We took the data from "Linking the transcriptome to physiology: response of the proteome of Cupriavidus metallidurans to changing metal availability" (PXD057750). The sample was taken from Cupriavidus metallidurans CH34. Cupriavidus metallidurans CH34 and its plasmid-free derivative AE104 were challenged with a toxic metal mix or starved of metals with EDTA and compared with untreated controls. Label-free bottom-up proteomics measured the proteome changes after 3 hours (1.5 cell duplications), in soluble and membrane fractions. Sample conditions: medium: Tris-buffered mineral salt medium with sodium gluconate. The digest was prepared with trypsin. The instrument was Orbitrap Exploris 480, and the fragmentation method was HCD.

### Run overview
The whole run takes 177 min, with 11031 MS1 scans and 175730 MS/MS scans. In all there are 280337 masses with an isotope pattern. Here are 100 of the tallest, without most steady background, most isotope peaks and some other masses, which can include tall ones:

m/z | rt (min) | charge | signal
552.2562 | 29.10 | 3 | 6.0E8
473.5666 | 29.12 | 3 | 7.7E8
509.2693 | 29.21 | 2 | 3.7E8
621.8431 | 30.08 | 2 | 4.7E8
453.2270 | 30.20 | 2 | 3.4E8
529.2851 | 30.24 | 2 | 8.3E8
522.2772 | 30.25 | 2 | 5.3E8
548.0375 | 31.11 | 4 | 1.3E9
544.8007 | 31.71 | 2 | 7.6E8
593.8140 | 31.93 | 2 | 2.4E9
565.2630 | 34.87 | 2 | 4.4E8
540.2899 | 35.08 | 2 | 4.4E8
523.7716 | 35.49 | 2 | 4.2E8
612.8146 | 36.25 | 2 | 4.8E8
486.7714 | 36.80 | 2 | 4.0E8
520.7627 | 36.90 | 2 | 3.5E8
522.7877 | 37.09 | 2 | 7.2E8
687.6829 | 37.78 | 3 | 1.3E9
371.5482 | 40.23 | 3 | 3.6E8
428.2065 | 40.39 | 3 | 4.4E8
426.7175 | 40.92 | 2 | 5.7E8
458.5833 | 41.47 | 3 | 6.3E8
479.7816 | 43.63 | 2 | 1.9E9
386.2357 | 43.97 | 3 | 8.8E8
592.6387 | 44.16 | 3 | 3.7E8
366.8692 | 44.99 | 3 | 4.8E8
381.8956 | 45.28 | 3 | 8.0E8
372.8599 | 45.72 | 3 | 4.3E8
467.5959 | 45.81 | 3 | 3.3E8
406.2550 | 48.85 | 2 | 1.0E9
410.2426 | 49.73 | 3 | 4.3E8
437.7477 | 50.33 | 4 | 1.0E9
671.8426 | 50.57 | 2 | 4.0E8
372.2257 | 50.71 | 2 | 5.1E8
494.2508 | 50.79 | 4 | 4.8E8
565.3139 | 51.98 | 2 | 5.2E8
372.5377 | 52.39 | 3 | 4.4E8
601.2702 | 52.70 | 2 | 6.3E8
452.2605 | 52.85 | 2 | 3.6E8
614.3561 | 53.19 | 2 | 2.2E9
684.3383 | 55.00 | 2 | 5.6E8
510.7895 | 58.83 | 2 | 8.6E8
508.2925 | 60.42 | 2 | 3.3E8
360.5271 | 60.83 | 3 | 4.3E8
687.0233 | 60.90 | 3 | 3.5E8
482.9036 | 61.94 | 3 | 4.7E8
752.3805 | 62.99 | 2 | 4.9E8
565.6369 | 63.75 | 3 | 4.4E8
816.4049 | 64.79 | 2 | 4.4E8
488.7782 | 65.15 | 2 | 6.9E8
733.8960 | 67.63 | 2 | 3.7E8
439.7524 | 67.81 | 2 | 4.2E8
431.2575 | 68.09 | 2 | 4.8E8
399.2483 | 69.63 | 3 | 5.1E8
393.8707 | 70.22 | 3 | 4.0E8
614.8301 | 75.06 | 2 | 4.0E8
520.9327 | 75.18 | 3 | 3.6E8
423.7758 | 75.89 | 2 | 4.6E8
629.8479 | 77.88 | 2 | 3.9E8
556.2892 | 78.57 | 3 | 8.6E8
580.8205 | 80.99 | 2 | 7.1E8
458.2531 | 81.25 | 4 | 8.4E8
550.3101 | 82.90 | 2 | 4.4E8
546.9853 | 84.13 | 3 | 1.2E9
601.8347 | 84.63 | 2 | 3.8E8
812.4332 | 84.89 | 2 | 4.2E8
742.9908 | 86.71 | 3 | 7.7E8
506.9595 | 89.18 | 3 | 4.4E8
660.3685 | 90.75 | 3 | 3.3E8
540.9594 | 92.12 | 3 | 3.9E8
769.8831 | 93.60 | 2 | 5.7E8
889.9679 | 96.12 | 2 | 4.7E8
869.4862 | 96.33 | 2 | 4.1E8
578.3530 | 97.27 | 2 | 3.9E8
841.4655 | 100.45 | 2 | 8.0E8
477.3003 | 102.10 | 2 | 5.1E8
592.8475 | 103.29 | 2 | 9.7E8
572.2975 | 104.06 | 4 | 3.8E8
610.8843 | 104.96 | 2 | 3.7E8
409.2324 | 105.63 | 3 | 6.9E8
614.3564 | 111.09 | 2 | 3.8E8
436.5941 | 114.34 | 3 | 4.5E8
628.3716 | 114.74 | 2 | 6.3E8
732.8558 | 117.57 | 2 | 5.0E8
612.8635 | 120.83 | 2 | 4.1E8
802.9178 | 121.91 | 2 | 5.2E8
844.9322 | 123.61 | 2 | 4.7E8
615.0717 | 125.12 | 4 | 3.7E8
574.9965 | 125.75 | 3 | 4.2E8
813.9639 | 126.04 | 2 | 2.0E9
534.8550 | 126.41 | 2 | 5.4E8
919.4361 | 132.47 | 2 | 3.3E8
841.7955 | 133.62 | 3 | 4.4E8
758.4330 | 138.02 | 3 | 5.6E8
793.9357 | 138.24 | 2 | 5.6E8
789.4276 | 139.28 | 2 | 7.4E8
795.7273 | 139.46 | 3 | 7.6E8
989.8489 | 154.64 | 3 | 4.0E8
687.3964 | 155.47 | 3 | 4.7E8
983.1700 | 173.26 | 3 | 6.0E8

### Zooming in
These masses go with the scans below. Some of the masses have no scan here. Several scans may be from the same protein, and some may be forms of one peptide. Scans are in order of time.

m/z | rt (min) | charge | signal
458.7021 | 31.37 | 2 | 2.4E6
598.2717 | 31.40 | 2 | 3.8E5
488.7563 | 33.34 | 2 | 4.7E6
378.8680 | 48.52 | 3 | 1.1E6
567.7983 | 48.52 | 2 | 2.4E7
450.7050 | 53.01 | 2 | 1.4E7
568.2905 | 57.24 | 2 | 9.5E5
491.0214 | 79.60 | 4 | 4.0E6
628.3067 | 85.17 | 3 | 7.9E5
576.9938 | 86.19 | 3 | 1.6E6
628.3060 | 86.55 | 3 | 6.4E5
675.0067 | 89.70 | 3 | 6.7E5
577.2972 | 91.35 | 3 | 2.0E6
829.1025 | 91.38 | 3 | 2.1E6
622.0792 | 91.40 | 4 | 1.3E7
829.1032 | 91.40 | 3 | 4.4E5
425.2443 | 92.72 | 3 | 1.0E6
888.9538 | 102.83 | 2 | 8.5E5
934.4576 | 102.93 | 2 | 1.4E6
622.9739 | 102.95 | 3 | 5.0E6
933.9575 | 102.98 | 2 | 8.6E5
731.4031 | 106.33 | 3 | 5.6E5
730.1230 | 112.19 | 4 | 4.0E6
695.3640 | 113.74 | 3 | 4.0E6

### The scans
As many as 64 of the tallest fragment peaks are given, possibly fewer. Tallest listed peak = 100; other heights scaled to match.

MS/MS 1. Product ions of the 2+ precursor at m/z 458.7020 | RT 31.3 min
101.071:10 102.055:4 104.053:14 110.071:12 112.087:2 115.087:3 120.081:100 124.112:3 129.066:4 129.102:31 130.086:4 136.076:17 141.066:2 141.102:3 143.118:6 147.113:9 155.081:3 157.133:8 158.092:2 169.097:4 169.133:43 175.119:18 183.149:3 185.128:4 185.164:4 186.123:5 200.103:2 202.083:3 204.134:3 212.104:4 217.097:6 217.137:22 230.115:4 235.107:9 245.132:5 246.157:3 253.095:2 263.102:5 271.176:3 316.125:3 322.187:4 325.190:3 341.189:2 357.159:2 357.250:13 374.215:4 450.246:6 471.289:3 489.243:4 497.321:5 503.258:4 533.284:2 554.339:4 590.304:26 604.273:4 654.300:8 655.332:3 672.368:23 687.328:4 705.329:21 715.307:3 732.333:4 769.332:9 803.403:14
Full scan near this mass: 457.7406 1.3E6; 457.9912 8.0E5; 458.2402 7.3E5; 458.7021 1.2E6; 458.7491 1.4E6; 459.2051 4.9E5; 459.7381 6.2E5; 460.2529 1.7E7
Identified fragments: y1 (175.119), y2 (322.187), y3 (450.246), y5 (654.300), y6 (769.332), b2 (263.102), y1-NH3 (158.092), y4-CH4SO (533.284), y5-CH4SO (590.304), y6-CH4SO (705.329), a2 (235.107), Imm-Q (101.071), Imm-M (104.053), Imm-R-NH3 (112.087), Imm-F (120.081)
Sequence: FDGM[Oxidation]QFR
P(correct): 99%
Source protein: Phosphoribosylamine--glycine ligase (purD, Q1LQA6)

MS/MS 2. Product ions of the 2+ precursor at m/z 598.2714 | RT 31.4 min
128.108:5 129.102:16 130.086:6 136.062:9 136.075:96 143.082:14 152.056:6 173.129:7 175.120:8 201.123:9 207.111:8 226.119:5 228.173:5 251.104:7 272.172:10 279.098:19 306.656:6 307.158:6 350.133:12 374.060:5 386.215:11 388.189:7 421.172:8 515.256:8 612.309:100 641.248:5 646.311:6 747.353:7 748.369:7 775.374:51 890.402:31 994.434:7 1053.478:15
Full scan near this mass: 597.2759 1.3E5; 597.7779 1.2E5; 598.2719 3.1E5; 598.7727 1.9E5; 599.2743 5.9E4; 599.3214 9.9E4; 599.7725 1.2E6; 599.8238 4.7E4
Identified fragments: y1 (175.120), y2 (272.172), y3 (386.215), y4 (515.256), y5 (612.309), y5^2 (306.656), y6 (775.374), y6^2 (388.189), y7 (890.402), b2 (143.082), b4 (421.172), YD-CO internal (251.104), YD internal (279.098), AYD internal (350.133), Imm-Y (136.075)
Sequence: AAYDYPENPR
P(correct): 99%
Source protein: Phosphoribosylamine--glycine ligase (purD, Q1LQA6)

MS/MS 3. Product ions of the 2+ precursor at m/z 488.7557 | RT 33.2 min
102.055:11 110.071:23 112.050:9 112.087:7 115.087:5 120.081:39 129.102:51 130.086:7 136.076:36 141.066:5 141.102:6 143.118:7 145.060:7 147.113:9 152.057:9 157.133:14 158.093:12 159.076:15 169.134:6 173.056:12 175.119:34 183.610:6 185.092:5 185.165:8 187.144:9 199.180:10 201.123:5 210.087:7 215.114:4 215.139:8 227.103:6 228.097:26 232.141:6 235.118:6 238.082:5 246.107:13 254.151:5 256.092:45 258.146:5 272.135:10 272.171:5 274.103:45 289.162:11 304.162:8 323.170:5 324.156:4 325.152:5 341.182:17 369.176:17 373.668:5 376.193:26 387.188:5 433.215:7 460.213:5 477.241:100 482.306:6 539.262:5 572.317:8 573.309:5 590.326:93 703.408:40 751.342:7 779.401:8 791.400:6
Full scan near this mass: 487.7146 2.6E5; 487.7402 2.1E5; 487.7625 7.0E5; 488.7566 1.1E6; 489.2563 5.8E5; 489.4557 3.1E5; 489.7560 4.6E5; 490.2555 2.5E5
Identified fragments: y1 (175.119), y2 (232.141), y3 (289.162), y4 (376.193), y5 (477.241), y6 (590.326), y7 (703.408), b2 (173.056), b3 (274.103), b4 (387.188), y1-NH3 (158.093), y2-NH3 (215.114), y3-NH3 (272.135), y5-NH3 (460.213), y6-H2O (572.317), b3-H2O (256.092), b4-H2O (369.176), a2 (145.060), a3 (246.107), GT-H2O internal (141.066), GT internal (159.076), TL-CO internal (187.144), TL internal (215.139), Imm-R-NH3 (112.087)
Sequence: DGTLLTSGGR
P(correct): 99%
Source protein: Phosphoribosylamine--glycine ligase (purD, Q1LQA6)

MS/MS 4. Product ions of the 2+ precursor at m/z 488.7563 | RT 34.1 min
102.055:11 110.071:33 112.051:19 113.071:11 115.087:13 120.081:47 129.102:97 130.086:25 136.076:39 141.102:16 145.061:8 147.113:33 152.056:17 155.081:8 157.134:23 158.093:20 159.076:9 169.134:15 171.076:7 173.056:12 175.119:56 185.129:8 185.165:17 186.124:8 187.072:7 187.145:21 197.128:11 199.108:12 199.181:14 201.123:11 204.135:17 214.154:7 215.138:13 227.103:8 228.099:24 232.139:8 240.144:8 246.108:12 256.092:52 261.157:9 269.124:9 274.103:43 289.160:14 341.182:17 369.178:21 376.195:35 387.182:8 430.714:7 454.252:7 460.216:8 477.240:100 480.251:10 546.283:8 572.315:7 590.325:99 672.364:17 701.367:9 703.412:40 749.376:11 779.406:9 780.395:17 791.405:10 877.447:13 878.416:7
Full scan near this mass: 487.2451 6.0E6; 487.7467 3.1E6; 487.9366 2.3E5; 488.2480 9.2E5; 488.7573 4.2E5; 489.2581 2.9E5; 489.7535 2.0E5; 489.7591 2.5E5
Same precursor as scan 3. Shared peaks include scan 3's b4, y1, y2, y3, y4, y5, y6 and y7.
Identified fragments: y1 (175.119), y2 (232.139), y3 (289.160), y4 (376.195), y5 (477.240), y6 (590.325), y7 (703.412), b2 (173.056), b3 (274.103), b4 (387.182), y1-NH3 (158.093), y5-NH3 (460.216), y6-H2O (572.315), b3-H2O (256.092), b4-H2O (369.178), a2 (145.061), a3 (246.108), prec-NH3^2 (480.251), GT internal (159.076), TL-CO internal (187.145), TL-H2O internal (197.128), TL internal (215.138)
Sequence: DGTLLTSGGR
P(correct): 99%
Source protein: Phosphoribosylamine--glycine ligase (purD, Q1LQA6)

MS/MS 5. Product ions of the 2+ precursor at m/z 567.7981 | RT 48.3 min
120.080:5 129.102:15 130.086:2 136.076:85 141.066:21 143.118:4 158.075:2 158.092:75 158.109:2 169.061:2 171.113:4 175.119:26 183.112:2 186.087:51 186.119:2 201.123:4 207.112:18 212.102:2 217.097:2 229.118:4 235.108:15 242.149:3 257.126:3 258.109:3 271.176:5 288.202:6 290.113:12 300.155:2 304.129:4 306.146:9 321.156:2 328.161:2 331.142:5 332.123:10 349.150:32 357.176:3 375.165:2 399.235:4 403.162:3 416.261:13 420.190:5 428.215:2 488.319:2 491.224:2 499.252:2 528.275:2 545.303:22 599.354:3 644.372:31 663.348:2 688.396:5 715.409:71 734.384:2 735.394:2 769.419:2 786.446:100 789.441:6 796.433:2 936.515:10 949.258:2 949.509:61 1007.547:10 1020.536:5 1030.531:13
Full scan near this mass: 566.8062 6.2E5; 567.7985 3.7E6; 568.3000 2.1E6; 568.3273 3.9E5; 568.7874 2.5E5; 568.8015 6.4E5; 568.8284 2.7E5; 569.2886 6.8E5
Identified fragments: y1 (175.119), y2 (288.202), y3 (416.261), y4 (545.303), y5 (644.372), y6 (715.409), y7 (786.446), y8 (949.509), b2 (186.087), b3 (349.150), b4 (420.190), b5 (491.224), y2-NH3 (271.176), y3-NH3 (399.235), y4-NH3 (528.275), y7-NH3 (769.419), b2-NH3 (169.061), b3-H2O (331.142), b3-NH3 (332.123), b4-NH3 (403.162), a2 (158.092), a3 (321.156), AV-CO internal (143.118), AV internal (171.113), VE-CO internal (201.123), AY-CO internal (207.112), VE internal (229.118), AY internal (235.108), QI internal (242.149), EQ internal (258.109), AVE internal (300.155), AYA internal (306.146), VEQ internal (357.176), AVEQ internal (428.215), Imm-Y (136.076)
Sequence: NAYAAVEQIR
P(correct): 99%
Source protein: Phosphoribosylamine--glycine ligase (purD, Q1LQA6)

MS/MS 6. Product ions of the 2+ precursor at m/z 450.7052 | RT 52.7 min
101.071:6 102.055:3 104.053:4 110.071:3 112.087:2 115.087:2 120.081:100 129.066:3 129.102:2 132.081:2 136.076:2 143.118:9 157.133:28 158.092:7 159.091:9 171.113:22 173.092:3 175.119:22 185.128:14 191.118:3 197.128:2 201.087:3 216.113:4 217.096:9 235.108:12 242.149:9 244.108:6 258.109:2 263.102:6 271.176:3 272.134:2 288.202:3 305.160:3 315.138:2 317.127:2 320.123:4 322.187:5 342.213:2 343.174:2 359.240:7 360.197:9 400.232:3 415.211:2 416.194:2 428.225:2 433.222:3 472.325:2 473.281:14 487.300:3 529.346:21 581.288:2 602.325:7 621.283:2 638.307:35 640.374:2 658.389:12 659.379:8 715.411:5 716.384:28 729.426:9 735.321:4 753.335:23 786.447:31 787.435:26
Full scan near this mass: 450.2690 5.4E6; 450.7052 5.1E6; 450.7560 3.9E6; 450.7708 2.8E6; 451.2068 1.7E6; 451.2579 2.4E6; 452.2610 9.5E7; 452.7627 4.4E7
Compared with scan 1, this peptide measures about 15.99 Da lighter. Shared peaks include that scan's b2, y1 and y2. Moved by the same mass: that scan's y5 to 638.307, y6 to 753.335.
Identified fragments: y1 (175.119), y2 (322.187), y4 (581.288), y5 (638.307), y6 (753.335), b2 (263.102), b3 (320.123), y1-NH3 (158.092), y2-NH3 (305.160), y3-NH3 (433.222), y5-NH3 (621.283), y6-H2O (735.321), a2 (235.108), GMQ internal (317.127), Imm-Q (101.071), Imm-M (104.053), Imm-R-NH3 (112.087), Imm-F (120.081)
Sequence: FDGMQFR
P(correct): 99%
Source protein: Phosphoribosylamine--glycine ligase (purD, Q1LQA6)

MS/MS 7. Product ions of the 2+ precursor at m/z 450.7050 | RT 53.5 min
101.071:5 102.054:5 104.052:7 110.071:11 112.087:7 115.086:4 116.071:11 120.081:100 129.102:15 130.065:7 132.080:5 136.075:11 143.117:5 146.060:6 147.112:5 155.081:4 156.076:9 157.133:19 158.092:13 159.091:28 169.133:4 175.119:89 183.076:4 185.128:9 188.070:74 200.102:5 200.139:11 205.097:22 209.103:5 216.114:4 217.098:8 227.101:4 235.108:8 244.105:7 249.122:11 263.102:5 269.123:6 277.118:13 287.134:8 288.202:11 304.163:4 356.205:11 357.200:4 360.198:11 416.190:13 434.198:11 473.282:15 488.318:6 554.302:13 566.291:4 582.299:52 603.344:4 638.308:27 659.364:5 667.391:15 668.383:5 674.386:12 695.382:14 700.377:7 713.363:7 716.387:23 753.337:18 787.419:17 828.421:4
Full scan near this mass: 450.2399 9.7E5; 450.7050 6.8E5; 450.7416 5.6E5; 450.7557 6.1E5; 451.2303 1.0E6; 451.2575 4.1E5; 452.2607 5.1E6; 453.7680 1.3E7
Same precursor as scan 6. Shared peaks include scan 6's b2, y1, y5 and y6.
Identified fragments: y1 (175.119), y5 (638.308), y6 (753.337), b2 (263.102), y1-NH3 (158.092), a2 (235.108), Imm-Q (101.071), Imm-M (104.052), Imm-R-NH3 (112.087), Imm-F (120.081)
Sequence: FDGMQFR
P(correct): 85%
Could also be: none of these, 15%
Source protein: Phosphoribosylamine--glycine ligase (purD, Q1LQA6)

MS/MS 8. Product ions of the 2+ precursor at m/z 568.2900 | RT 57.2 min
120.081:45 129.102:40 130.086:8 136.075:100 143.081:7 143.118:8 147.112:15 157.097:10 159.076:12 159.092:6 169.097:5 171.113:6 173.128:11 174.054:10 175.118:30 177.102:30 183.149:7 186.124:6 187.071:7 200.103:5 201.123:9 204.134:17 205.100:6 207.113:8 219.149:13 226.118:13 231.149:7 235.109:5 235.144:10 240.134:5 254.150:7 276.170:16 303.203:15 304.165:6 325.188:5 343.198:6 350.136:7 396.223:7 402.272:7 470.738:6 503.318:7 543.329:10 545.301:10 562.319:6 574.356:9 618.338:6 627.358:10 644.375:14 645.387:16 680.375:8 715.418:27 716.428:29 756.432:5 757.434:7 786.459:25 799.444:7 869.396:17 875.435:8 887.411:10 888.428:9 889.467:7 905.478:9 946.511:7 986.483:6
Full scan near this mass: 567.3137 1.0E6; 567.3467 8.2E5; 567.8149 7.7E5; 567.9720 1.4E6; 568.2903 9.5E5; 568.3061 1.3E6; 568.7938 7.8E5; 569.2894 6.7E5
Compared with scan 5, this peptide measures about 0.98 Da heavier. Recurring here: that scan's y1, y4, y5, y6 and y7. Shifted by that mass: scan 5's b2 to 187.071, b3 to 350.136.
Identified fragments: y1 (175.118), y4 (545.301), y5 (644.375), y6 (715.418), y7 (786.459), b2 (187.071), b3 (350.136), y5-NH3 (627.358), a2 (159.076), Imm-Y (136.075)
Sequence: N[Deamidated]AYAAVEQIR
P(correct): 98%
Source protein: Phosphoribosylamine--glycine ligase (purD, Q1LQA6)

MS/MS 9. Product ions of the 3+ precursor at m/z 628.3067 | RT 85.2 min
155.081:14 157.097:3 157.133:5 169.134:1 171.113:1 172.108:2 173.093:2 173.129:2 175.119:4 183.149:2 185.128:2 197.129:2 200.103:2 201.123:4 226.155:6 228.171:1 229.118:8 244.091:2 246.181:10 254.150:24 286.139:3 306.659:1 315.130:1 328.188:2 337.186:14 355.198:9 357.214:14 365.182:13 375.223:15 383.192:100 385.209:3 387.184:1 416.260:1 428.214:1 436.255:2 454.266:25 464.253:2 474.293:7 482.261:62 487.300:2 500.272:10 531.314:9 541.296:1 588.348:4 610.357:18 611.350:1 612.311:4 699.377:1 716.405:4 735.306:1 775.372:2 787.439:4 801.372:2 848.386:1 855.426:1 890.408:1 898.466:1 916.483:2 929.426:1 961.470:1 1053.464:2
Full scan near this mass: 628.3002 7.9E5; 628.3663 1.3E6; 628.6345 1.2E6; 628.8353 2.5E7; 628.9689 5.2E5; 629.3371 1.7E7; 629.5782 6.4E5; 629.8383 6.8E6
Relative to scan 2, this peptide measures about 687.37 Da heavier. Recurring here: that scan's y1, y5, y5^2, y6 and y7.
Identified fragments: y1 (175.119), y5 (612.311), y5^2 (306.659), y6 (775.372), y7 (890.408), y8 (1053.464), b2 (173.093), b2-H2O (155.081)
Sequence: TALGVVM[Oxidation]AAYDYPENPR
P(correct): 90%
Source protein: Phosphoribosylamine--glycine ligase (purD, Q1LQA6)

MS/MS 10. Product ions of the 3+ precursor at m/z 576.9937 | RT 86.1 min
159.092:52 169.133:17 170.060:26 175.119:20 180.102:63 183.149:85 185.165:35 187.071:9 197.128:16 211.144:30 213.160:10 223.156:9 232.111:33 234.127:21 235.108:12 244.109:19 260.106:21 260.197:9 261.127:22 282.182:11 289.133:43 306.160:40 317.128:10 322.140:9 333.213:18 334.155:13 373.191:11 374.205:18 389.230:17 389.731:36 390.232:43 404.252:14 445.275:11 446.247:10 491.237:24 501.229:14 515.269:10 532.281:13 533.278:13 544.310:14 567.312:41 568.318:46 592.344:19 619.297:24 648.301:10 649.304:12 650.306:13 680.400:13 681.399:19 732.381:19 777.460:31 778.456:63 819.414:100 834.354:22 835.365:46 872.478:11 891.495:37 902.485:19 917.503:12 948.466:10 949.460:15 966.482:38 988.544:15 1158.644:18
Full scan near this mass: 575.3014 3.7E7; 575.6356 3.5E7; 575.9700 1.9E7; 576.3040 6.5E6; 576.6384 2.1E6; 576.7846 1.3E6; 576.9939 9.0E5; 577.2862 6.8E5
Identified fragments: y8 (917.503), y9 (988.544), y11 (1158.644), b2 (213.160), b3 (373.191), a2 (185.165)
Sequence: VLC[Carbamidomethyl]VVGLADTVK[Carbamidomethyl]AAQK
P(correct): 35%
Could also be: none of these, 65%
Source protein: Phosphoribosylamine--glycine ligase (purD, Q1LQA6), if the peptide is right

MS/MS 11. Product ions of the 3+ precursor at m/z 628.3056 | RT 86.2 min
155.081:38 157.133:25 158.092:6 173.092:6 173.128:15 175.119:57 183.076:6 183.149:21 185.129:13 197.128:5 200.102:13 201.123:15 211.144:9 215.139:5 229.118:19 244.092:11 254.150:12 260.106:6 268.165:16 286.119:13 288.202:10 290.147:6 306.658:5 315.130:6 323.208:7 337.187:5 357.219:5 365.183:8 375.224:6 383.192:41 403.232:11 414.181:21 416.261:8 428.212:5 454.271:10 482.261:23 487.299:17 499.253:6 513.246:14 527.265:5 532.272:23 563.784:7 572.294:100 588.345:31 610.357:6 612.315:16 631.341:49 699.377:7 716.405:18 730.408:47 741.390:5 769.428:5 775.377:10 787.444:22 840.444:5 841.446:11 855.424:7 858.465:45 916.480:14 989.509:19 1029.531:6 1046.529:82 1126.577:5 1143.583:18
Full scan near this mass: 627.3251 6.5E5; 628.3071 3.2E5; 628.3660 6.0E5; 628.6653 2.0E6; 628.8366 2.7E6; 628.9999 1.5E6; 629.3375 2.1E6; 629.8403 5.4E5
Same precursor as scan 9. Recurring here: scan 9's b2, y1, y5, y5^2 and y6.
Identified fragments: y1 (175.119), y5 (612.315), y5^2 (306.658), y6 (775.377), b2 (173.092), y1-NH3 (158.092), b2-H2O (155.081), b3-H2O (268.165), b8-H2O (741.390)
Sequence: TALGVVM[Oxidation]AAYDYPENPR
P(correct): 90%
Source protein: Phosphoribosylamine--glycine ligase (purD, Q1LQA6)
Another precursor seems to contribute: LPGMQVVELDR (2+), giving b2 (211.144), y2 (290.147), y3 (403.232), b5 (527.265), y4 (532.272), y5 (631.341), y6 (730.408), y7 (858.465), y8 (989.509), y9 (1046.529), y10 (1143.583)

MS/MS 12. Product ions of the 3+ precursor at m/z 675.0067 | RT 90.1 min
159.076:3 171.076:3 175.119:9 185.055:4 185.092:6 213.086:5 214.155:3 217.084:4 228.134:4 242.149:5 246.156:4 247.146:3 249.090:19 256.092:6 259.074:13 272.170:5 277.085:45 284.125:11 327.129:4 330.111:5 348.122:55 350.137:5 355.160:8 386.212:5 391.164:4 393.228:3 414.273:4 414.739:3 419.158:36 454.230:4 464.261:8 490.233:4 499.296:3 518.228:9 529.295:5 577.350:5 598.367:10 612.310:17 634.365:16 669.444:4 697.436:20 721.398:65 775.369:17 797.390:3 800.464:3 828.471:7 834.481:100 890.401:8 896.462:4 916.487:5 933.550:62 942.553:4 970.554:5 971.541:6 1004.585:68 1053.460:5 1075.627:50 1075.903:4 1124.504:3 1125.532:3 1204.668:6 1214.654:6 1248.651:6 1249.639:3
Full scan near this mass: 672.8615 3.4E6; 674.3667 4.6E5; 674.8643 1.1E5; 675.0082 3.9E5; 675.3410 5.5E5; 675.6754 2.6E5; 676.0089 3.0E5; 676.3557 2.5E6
Relative to scan 2, the neutral mass is about 827.47 Da heavier. The peaks in common include that scan's y1, y2, y3, y5, y6 and y7. Moved by the same mass: scan 2's b2 to 970.554 (b10 here), b4 to 1248.651 (b12 here).
Identified fragments: y1 (175.119), y2 (272.170), y3 (386.212), y5 (612.310), y6 (775.369), y7 (890.401), y8 (1053.460), y9 (1124.504), b5 (499.296), b6 (598.367), b7 (697.436), b8 (828.471), b8^2 (414.739), b10 (970.554), b12 (1248.651), y8-H2O^2 (518.228), a7 (669.444), a10 (942.553)
Sequence: RTALGVVMAAYDYPENPR
P(correct): 99%
Source protein: Phosphoribosylamine--glycine ligase (purD, Q1LQA6)

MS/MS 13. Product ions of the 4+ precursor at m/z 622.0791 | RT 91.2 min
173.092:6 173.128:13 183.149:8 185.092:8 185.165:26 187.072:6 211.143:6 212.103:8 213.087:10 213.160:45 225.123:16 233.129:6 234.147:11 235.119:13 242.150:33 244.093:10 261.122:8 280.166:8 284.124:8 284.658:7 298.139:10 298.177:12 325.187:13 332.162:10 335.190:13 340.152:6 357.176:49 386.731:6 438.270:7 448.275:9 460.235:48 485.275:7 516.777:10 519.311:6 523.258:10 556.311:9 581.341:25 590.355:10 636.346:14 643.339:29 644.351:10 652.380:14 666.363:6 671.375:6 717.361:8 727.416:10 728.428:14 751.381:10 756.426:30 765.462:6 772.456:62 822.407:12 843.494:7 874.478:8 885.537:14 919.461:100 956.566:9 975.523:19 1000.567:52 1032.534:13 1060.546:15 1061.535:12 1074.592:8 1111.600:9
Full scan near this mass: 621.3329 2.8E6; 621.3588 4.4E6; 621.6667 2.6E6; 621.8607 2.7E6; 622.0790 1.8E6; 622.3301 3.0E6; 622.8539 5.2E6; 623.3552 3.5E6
Identified fragments: y5 (519.311), y6 (590.355), y7 (727.416), y8 (874.478), y9 (975.523), y10 (1074.592), y13^2 (666.363), b5 (485.275), b7 (643.339), b8 (756.426), b3-NH3 (284.124), b6-H2O^2 (284.658), a8 (728.428)
Sequence: KGDAITGIPAETADAVTFHAGTTLK
P(correct): 90%
Source protein: Phosphoribosylamine--glycine ligase (purD, Q1LQA6)
Another precursor seems to contribute: LQDLPNLLTSK (2+), giving y2 (234.147), b2 (242.150), y3 (335.190), b3 (357.176), y4 (448.275), y7 (772.456), y8 (885.537), y9 (1000.567)

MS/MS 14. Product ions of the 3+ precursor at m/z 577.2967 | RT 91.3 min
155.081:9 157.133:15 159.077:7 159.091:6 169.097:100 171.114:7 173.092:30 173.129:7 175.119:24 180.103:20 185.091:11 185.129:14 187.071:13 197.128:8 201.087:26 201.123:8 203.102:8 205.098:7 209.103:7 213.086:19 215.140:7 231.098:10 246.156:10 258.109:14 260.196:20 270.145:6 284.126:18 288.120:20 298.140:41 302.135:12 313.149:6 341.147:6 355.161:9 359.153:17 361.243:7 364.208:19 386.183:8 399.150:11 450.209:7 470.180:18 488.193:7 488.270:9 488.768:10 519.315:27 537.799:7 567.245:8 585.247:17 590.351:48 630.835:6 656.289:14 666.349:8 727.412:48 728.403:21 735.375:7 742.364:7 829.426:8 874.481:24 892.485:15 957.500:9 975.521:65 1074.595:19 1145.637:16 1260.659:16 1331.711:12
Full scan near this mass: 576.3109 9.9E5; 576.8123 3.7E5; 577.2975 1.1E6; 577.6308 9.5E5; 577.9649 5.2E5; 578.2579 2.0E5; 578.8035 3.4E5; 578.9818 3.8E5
Relative to scan 13, this peptide measures about 755.42 Da lighter. The peaks in common include that scan's y5, y6, y7, y8, y9, y10 and y13^2.
Identified fragments: y2 (260.196), y3 (361.243), y5 (519.315), y6 (590.351), y7 (727.412), y7^2 (364.208), y8 (874.481), y9 (975.521), y9^2 (488.270), y10 (1074.595), y10^2 (537.799), y11 (1145.637), y12 (1260.659), y12^2 (630.835), y13 (1331.711), y13^2 (666.349), b2 (169.097), b3 (298.140), b6 (585.247), b7 (656.289), y9-H2O (957.500), b6-H2O (567.245), a3 (270.145), TA-H2O internal (155.081), GT internal (159.077), AV internal (171.114), TA internal (173.092), VT-CO internal (173.129), TT-H2O internal (185.091), AD internal (187.071), TL-H2O internal (197.128), AE internal (201.087), VT internal (201.123), TT internal (203.102), HA internal (209.103), ET-H2O internal (213.086), TL internal (215.140), ET internal (231.098), ADA internal (258.109), AET-H2O internal (284.126), TAD internal (288.120), AET internal (302.135), TFH internal (386.183), y9^2+i (488.768)
Sequence: PAETADAVTFHAGTTLK
P(correct): 99%
Source protein: Phosphoribosylamine--glycine ligase (purD, Q1LQA6)

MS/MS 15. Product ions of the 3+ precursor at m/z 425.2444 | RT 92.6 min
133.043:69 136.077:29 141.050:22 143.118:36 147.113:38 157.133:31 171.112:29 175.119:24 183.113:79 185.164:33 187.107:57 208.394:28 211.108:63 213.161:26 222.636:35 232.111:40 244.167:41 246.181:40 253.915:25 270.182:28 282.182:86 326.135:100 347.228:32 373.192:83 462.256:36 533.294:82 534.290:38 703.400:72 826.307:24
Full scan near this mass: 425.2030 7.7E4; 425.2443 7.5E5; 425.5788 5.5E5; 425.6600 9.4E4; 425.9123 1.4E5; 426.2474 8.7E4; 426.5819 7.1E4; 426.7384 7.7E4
Identified fragments: y1 (147.113), y2 (246.181), y3 (347.228), y4 (462.256), y5 (533.294), y7 (703.400), b2 (213.161), b3 (373.192), a2 (185.164), VGL internal (270.182), Imm-C(cam) (133.043)
Sequence: VLC[Carbamidomethyl]VVGLADTVK
P(correct): 99%
Source protein: Phosphoribosylamine--glycine ligase (purD, Q1LQA6)

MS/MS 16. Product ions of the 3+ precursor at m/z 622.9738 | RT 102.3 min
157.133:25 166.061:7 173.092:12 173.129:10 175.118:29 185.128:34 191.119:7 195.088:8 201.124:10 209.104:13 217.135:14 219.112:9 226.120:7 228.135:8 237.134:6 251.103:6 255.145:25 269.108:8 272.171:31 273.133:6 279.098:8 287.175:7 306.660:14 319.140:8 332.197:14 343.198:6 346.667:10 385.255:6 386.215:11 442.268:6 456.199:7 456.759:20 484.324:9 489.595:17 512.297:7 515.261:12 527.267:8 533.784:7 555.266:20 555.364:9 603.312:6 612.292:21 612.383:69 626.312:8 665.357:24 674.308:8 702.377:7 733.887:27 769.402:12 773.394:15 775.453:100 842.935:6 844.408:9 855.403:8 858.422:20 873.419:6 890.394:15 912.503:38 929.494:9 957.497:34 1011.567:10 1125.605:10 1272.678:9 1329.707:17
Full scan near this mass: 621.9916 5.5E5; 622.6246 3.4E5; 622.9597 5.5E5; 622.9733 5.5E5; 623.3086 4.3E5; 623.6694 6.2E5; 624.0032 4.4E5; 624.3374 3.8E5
Relative to scan 11, the neutral mass is about 16.00 Da lighter. Recurring here: scan 11's b2, y1 and y5^2.
Identified fragments: y1 (175.118), y2 (272.171), y3 (386.215), y4 (515.261), y5^2 (306.660), y7 (890.394), b2 (173.092), b4 (343.198), b5 (442.268), y2-NH3 (255.145)
Sequence: TALGVVMAAYDYPENPR
P(correct): 99%
Source protein: Phosphoribosylamine--glycine ligase (purD, Q1LQA6)

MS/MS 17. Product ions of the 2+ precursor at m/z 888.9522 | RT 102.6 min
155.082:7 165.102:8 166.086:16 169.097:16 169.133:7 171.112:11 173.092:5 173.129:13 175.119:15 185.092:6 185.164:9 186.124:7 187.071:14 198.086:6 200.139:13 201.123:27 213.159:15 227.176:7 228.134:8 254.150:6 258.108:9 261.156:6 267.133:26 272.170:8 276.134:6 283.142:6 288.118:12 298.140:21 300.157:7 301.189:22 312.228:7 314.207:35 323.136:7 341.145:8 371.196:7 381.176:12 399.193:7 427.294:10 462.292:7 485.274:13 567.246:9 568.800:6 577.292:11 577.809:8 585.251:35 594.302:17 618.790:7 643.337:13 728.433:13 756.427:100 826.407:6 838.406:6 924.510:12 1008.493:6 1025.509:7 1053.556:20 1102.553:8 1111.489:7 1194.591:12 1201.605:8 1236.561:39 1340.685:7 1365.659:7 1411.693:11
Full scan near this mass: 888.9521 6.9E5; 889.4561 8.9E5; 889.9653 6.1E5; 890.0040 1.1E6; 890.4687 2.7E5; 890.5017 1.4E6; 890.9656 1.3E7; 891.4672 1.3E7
Against scan 13, the neutral mass is about 708.40 Da lighter. The peaks in common include that scan's b5, b7 and b8. Moved by the same mass: that scan's y8 to 166.086 (y1 here), y9 to 267.133 (y2 here).
Identified fragments: y1 (166.086), y2 (267.133), b2 (186.124), b5 (485.274), b7 (643.337), b8 (756.427), b10 (924.510), b11 (1053.556), b12^2 (577.809), b14 (1340.685), b15 (1411.693), b2-NH3 (169.097), b3-H2O (283.142), b12-H2O^2 (568.800), a8 (728.433), ADA internal (258.108), TAD internal (288.118), PAE internal (298.140), DAI internal (300.157), PAETAD internal (585.251)
Sequence: KGDAITGIPAETADAVTF
P(correct): 99%
Source protein: Phosphoribosylamine--glycine ligase (purD, Q1LQA6)

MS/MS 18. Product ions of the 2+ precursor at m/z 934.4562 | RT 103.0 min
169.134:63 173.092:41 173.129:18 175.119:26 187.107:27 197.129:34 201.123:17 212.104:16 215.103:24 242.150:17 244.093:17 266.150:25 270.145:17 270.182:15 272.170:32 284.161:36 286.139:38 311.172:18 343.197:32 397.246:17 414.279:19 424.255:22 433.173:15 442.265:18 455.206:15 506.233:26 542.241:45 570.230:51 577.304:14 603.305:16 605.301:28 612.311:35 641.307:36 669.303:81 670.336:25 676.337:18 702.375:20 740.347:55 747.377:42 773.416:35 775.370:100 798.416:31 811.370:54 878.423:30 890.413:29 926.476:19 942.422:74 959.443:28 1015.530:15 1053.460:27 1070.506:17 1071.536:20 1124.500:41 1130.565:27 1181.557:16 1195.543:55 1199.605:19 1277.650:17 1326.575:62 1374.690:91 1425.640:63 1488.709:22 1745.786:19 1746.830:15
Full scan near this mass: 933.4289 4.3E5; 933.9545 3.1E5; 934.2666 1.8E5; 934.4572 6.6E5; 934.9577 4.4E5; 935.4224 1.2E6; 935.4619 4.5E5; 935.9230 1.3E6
Identified fragments: y1 (175.119), y2 (272.170), y5 (612.311), y6 (775.370), y8 (1053.460), y9 (1124.500), y10 (1195.543), y11 (1326.575), y12 (1425.640), b2 (173.092), b4 (343.197), b5 (442.265), b5-H2O (424.255), ALG internal (242.150), LGV internal (270.182)
Sequence: TALGVVMAAYDYPENPR via the M+1 peak
P(correct): 99%
Source protein: Phosphoribosylamine--glycine ligase (purD, Q1LQA6)

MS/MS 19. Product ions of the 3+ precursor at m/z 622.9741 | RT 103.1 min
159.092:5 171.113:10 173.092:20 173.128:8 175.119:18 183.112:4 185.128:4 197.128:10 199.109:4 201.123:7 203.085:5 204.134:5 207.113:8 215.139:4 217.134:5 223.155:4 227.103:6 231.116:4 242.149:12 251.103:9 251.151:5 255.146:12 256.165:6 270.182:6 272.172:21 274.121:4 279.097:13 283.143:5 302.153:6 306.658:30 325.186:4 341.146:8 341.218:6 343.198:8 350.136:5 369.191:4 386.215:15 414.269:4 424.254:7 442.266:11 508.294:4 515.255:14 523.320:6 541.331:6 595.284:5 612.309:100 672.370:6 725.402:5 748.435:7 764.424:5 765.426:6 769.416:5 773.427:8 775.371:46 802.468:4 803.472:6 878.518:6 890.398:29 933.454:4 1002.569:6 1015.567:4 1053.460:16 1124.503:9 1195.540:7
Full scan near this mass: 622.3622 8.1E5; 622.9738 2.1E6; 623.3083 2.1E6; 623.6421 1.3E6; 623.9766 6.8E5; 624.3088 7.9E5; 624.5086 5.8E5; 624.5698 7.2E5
Same precursor as scan 16. Shared peaks include scan 16's b4, b5, y1, y2, y3, y4, y5^2 and y7.
Identified fragments: y1 (175.119), y2 (272.172), y3 (386.215), y4 (515.255), y5 (612.309), y5^2 (306.658), y6 (775.371), y7 (890.398), y8 (1053.460), y9 (1124.503), y10 (1195.540), b2 (173.092), b4 (343.198), b5 (442.266), b6 (541.331), b7 (672.370), y2-NH3 (255.146), y3-NH3 (369.191), y5-NH3 (595.284), b4-H2O (325.186), b5-H2O (424.254), b6-H2O (523.320), b8-H2O (725.402), a5 (414.269), LG internal (171.113), AL internal (185.128), PE-CO internal (199.109), MA internal (203.085), PE internal (227.103), VM internal (231.116), ALG internal (242.149), YD-CO internal (251.103), GVV internal (256.165), LGV internal (270.182), MAA internal (274.121), YD internal (279.097), VMA internal (302.153), PEN internal (341.146), ALGV internal (341.218), AYD internal (350.136)
Sequence: TALGVVMAAYDYPENPR
P(correct): 99%
Source protein: Phosphoribosylamine--glycine ligase (purD, Q1LQA6)

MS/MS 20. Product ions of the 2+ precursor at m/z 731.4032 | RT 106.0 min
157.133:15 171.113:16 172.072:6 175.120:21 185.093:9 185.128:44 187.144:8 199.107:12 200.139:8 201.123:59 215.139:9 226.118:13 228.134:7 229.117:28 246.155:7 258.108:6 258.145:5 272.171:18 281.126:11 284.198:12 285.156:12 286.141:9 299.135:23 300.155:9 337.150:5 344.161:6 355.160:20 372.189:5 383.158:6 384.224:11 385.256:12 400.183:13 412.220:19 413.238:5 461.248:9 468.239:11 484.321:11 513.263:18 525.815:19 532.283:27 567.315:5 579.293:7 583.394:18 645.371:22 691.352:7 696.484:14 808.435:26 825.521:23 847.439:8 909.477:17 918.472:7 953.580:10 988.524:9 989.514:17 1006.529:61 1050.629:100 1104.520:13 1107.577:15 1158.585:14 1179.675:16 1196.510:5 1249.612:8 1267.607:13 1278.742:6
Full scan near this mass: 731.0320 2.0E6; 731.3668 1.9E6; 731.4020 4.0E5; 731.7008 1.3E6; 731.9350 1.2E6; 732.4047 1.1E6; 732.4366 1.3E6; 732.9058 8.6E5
Identified fragments: no ion series assigned
Sequence: not identified
Some peaks fit a peptide that may have been co-isolated: DLGNLPSNIC[Carbamidomethyl]TPTYLANTAR (3+), giving y1 (175.120), b2 (229.117), y2 (246.155), b3 (286.141), b4 (400.183), y4 (461.248), b5 (513.263), y5 (532.283), y6 (645.371), y7 (808.435), y8 (909.477), y9 (1006.529), y10 (1107.577), y11 (1267.607)

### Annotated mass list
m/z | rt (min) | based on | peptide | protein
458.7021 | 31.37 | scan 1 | FDGM[Oxidation]QFR | purD
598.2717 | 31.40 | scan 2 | AAYDYPENPR | purD
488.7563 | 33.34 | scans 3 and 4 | DGTLLTSGGR | purD
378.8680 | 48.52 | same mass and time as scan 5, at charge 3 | NAYAAVEQIR | purD
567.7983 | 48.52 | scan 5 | NAYAAVEQIR | purD
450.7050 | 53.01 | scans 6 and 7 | FDGMQFR | purD
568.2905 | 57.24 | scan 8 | N[Deamidated]AYAAVEQIR | purD
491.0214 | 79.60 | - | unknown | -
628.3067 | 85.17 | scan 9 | TALGVVM[Oxidation]AAYDYPENPR | purD
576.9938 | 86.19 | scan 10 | VLC[Carbamidomethyl]VVGLADTVK[Carbamidomethyl]AAQK (only a guess) | purD, if the peptide is right
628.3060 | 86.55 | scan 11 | TALGVVM[Oxidation]AAYDYPENPR | purD
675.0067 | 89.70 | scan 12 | RTALGVVMAAYDYPENPR | purD
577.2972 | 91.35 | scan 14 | PAETADAVTFHAGTTLK | purD
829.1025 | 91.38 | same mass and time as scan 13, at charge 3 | KGDAITGIPAETADAVTFHAGTTLK | purD
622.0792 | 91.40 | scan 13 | KGDAITGIPAETADAVTFHAGTTLK | purD
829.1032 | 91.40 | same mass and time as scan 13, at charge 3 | KGDAITGIPAETADAVTFHAGTTLK | purD
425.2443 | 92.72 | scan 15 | VLC[Carbamidomethyl]VVGLADTVK | purD
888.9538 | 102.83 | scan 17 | KGDAITGIPAETADAVTF | purD
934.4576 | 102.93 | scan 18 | TALGVVMAAYDYPENPR via the M+1 peak | purD
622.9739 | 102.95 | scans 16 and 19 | TALGVVMAAYDYPENPR | purD
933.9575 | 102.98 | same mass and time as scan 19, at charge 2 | TALGVVMAAYDYPENPR | purD
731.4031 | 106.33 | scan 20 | unknown | -
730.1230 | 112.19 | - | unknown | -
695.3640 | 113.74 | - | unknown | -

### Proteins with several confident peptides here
- Scans 1, 2, 3, 4, 5, 6, 7, 8, 9, 11, 12, 13, 14, 15, 16, 17, 18 and 19: 10 peptides of Phosphoribosylamine--glycine ligase (purD, Q1LQA6). These scans cover residues 327-391 and 396-412 of its 422 residues. Scan 10 may belong here too.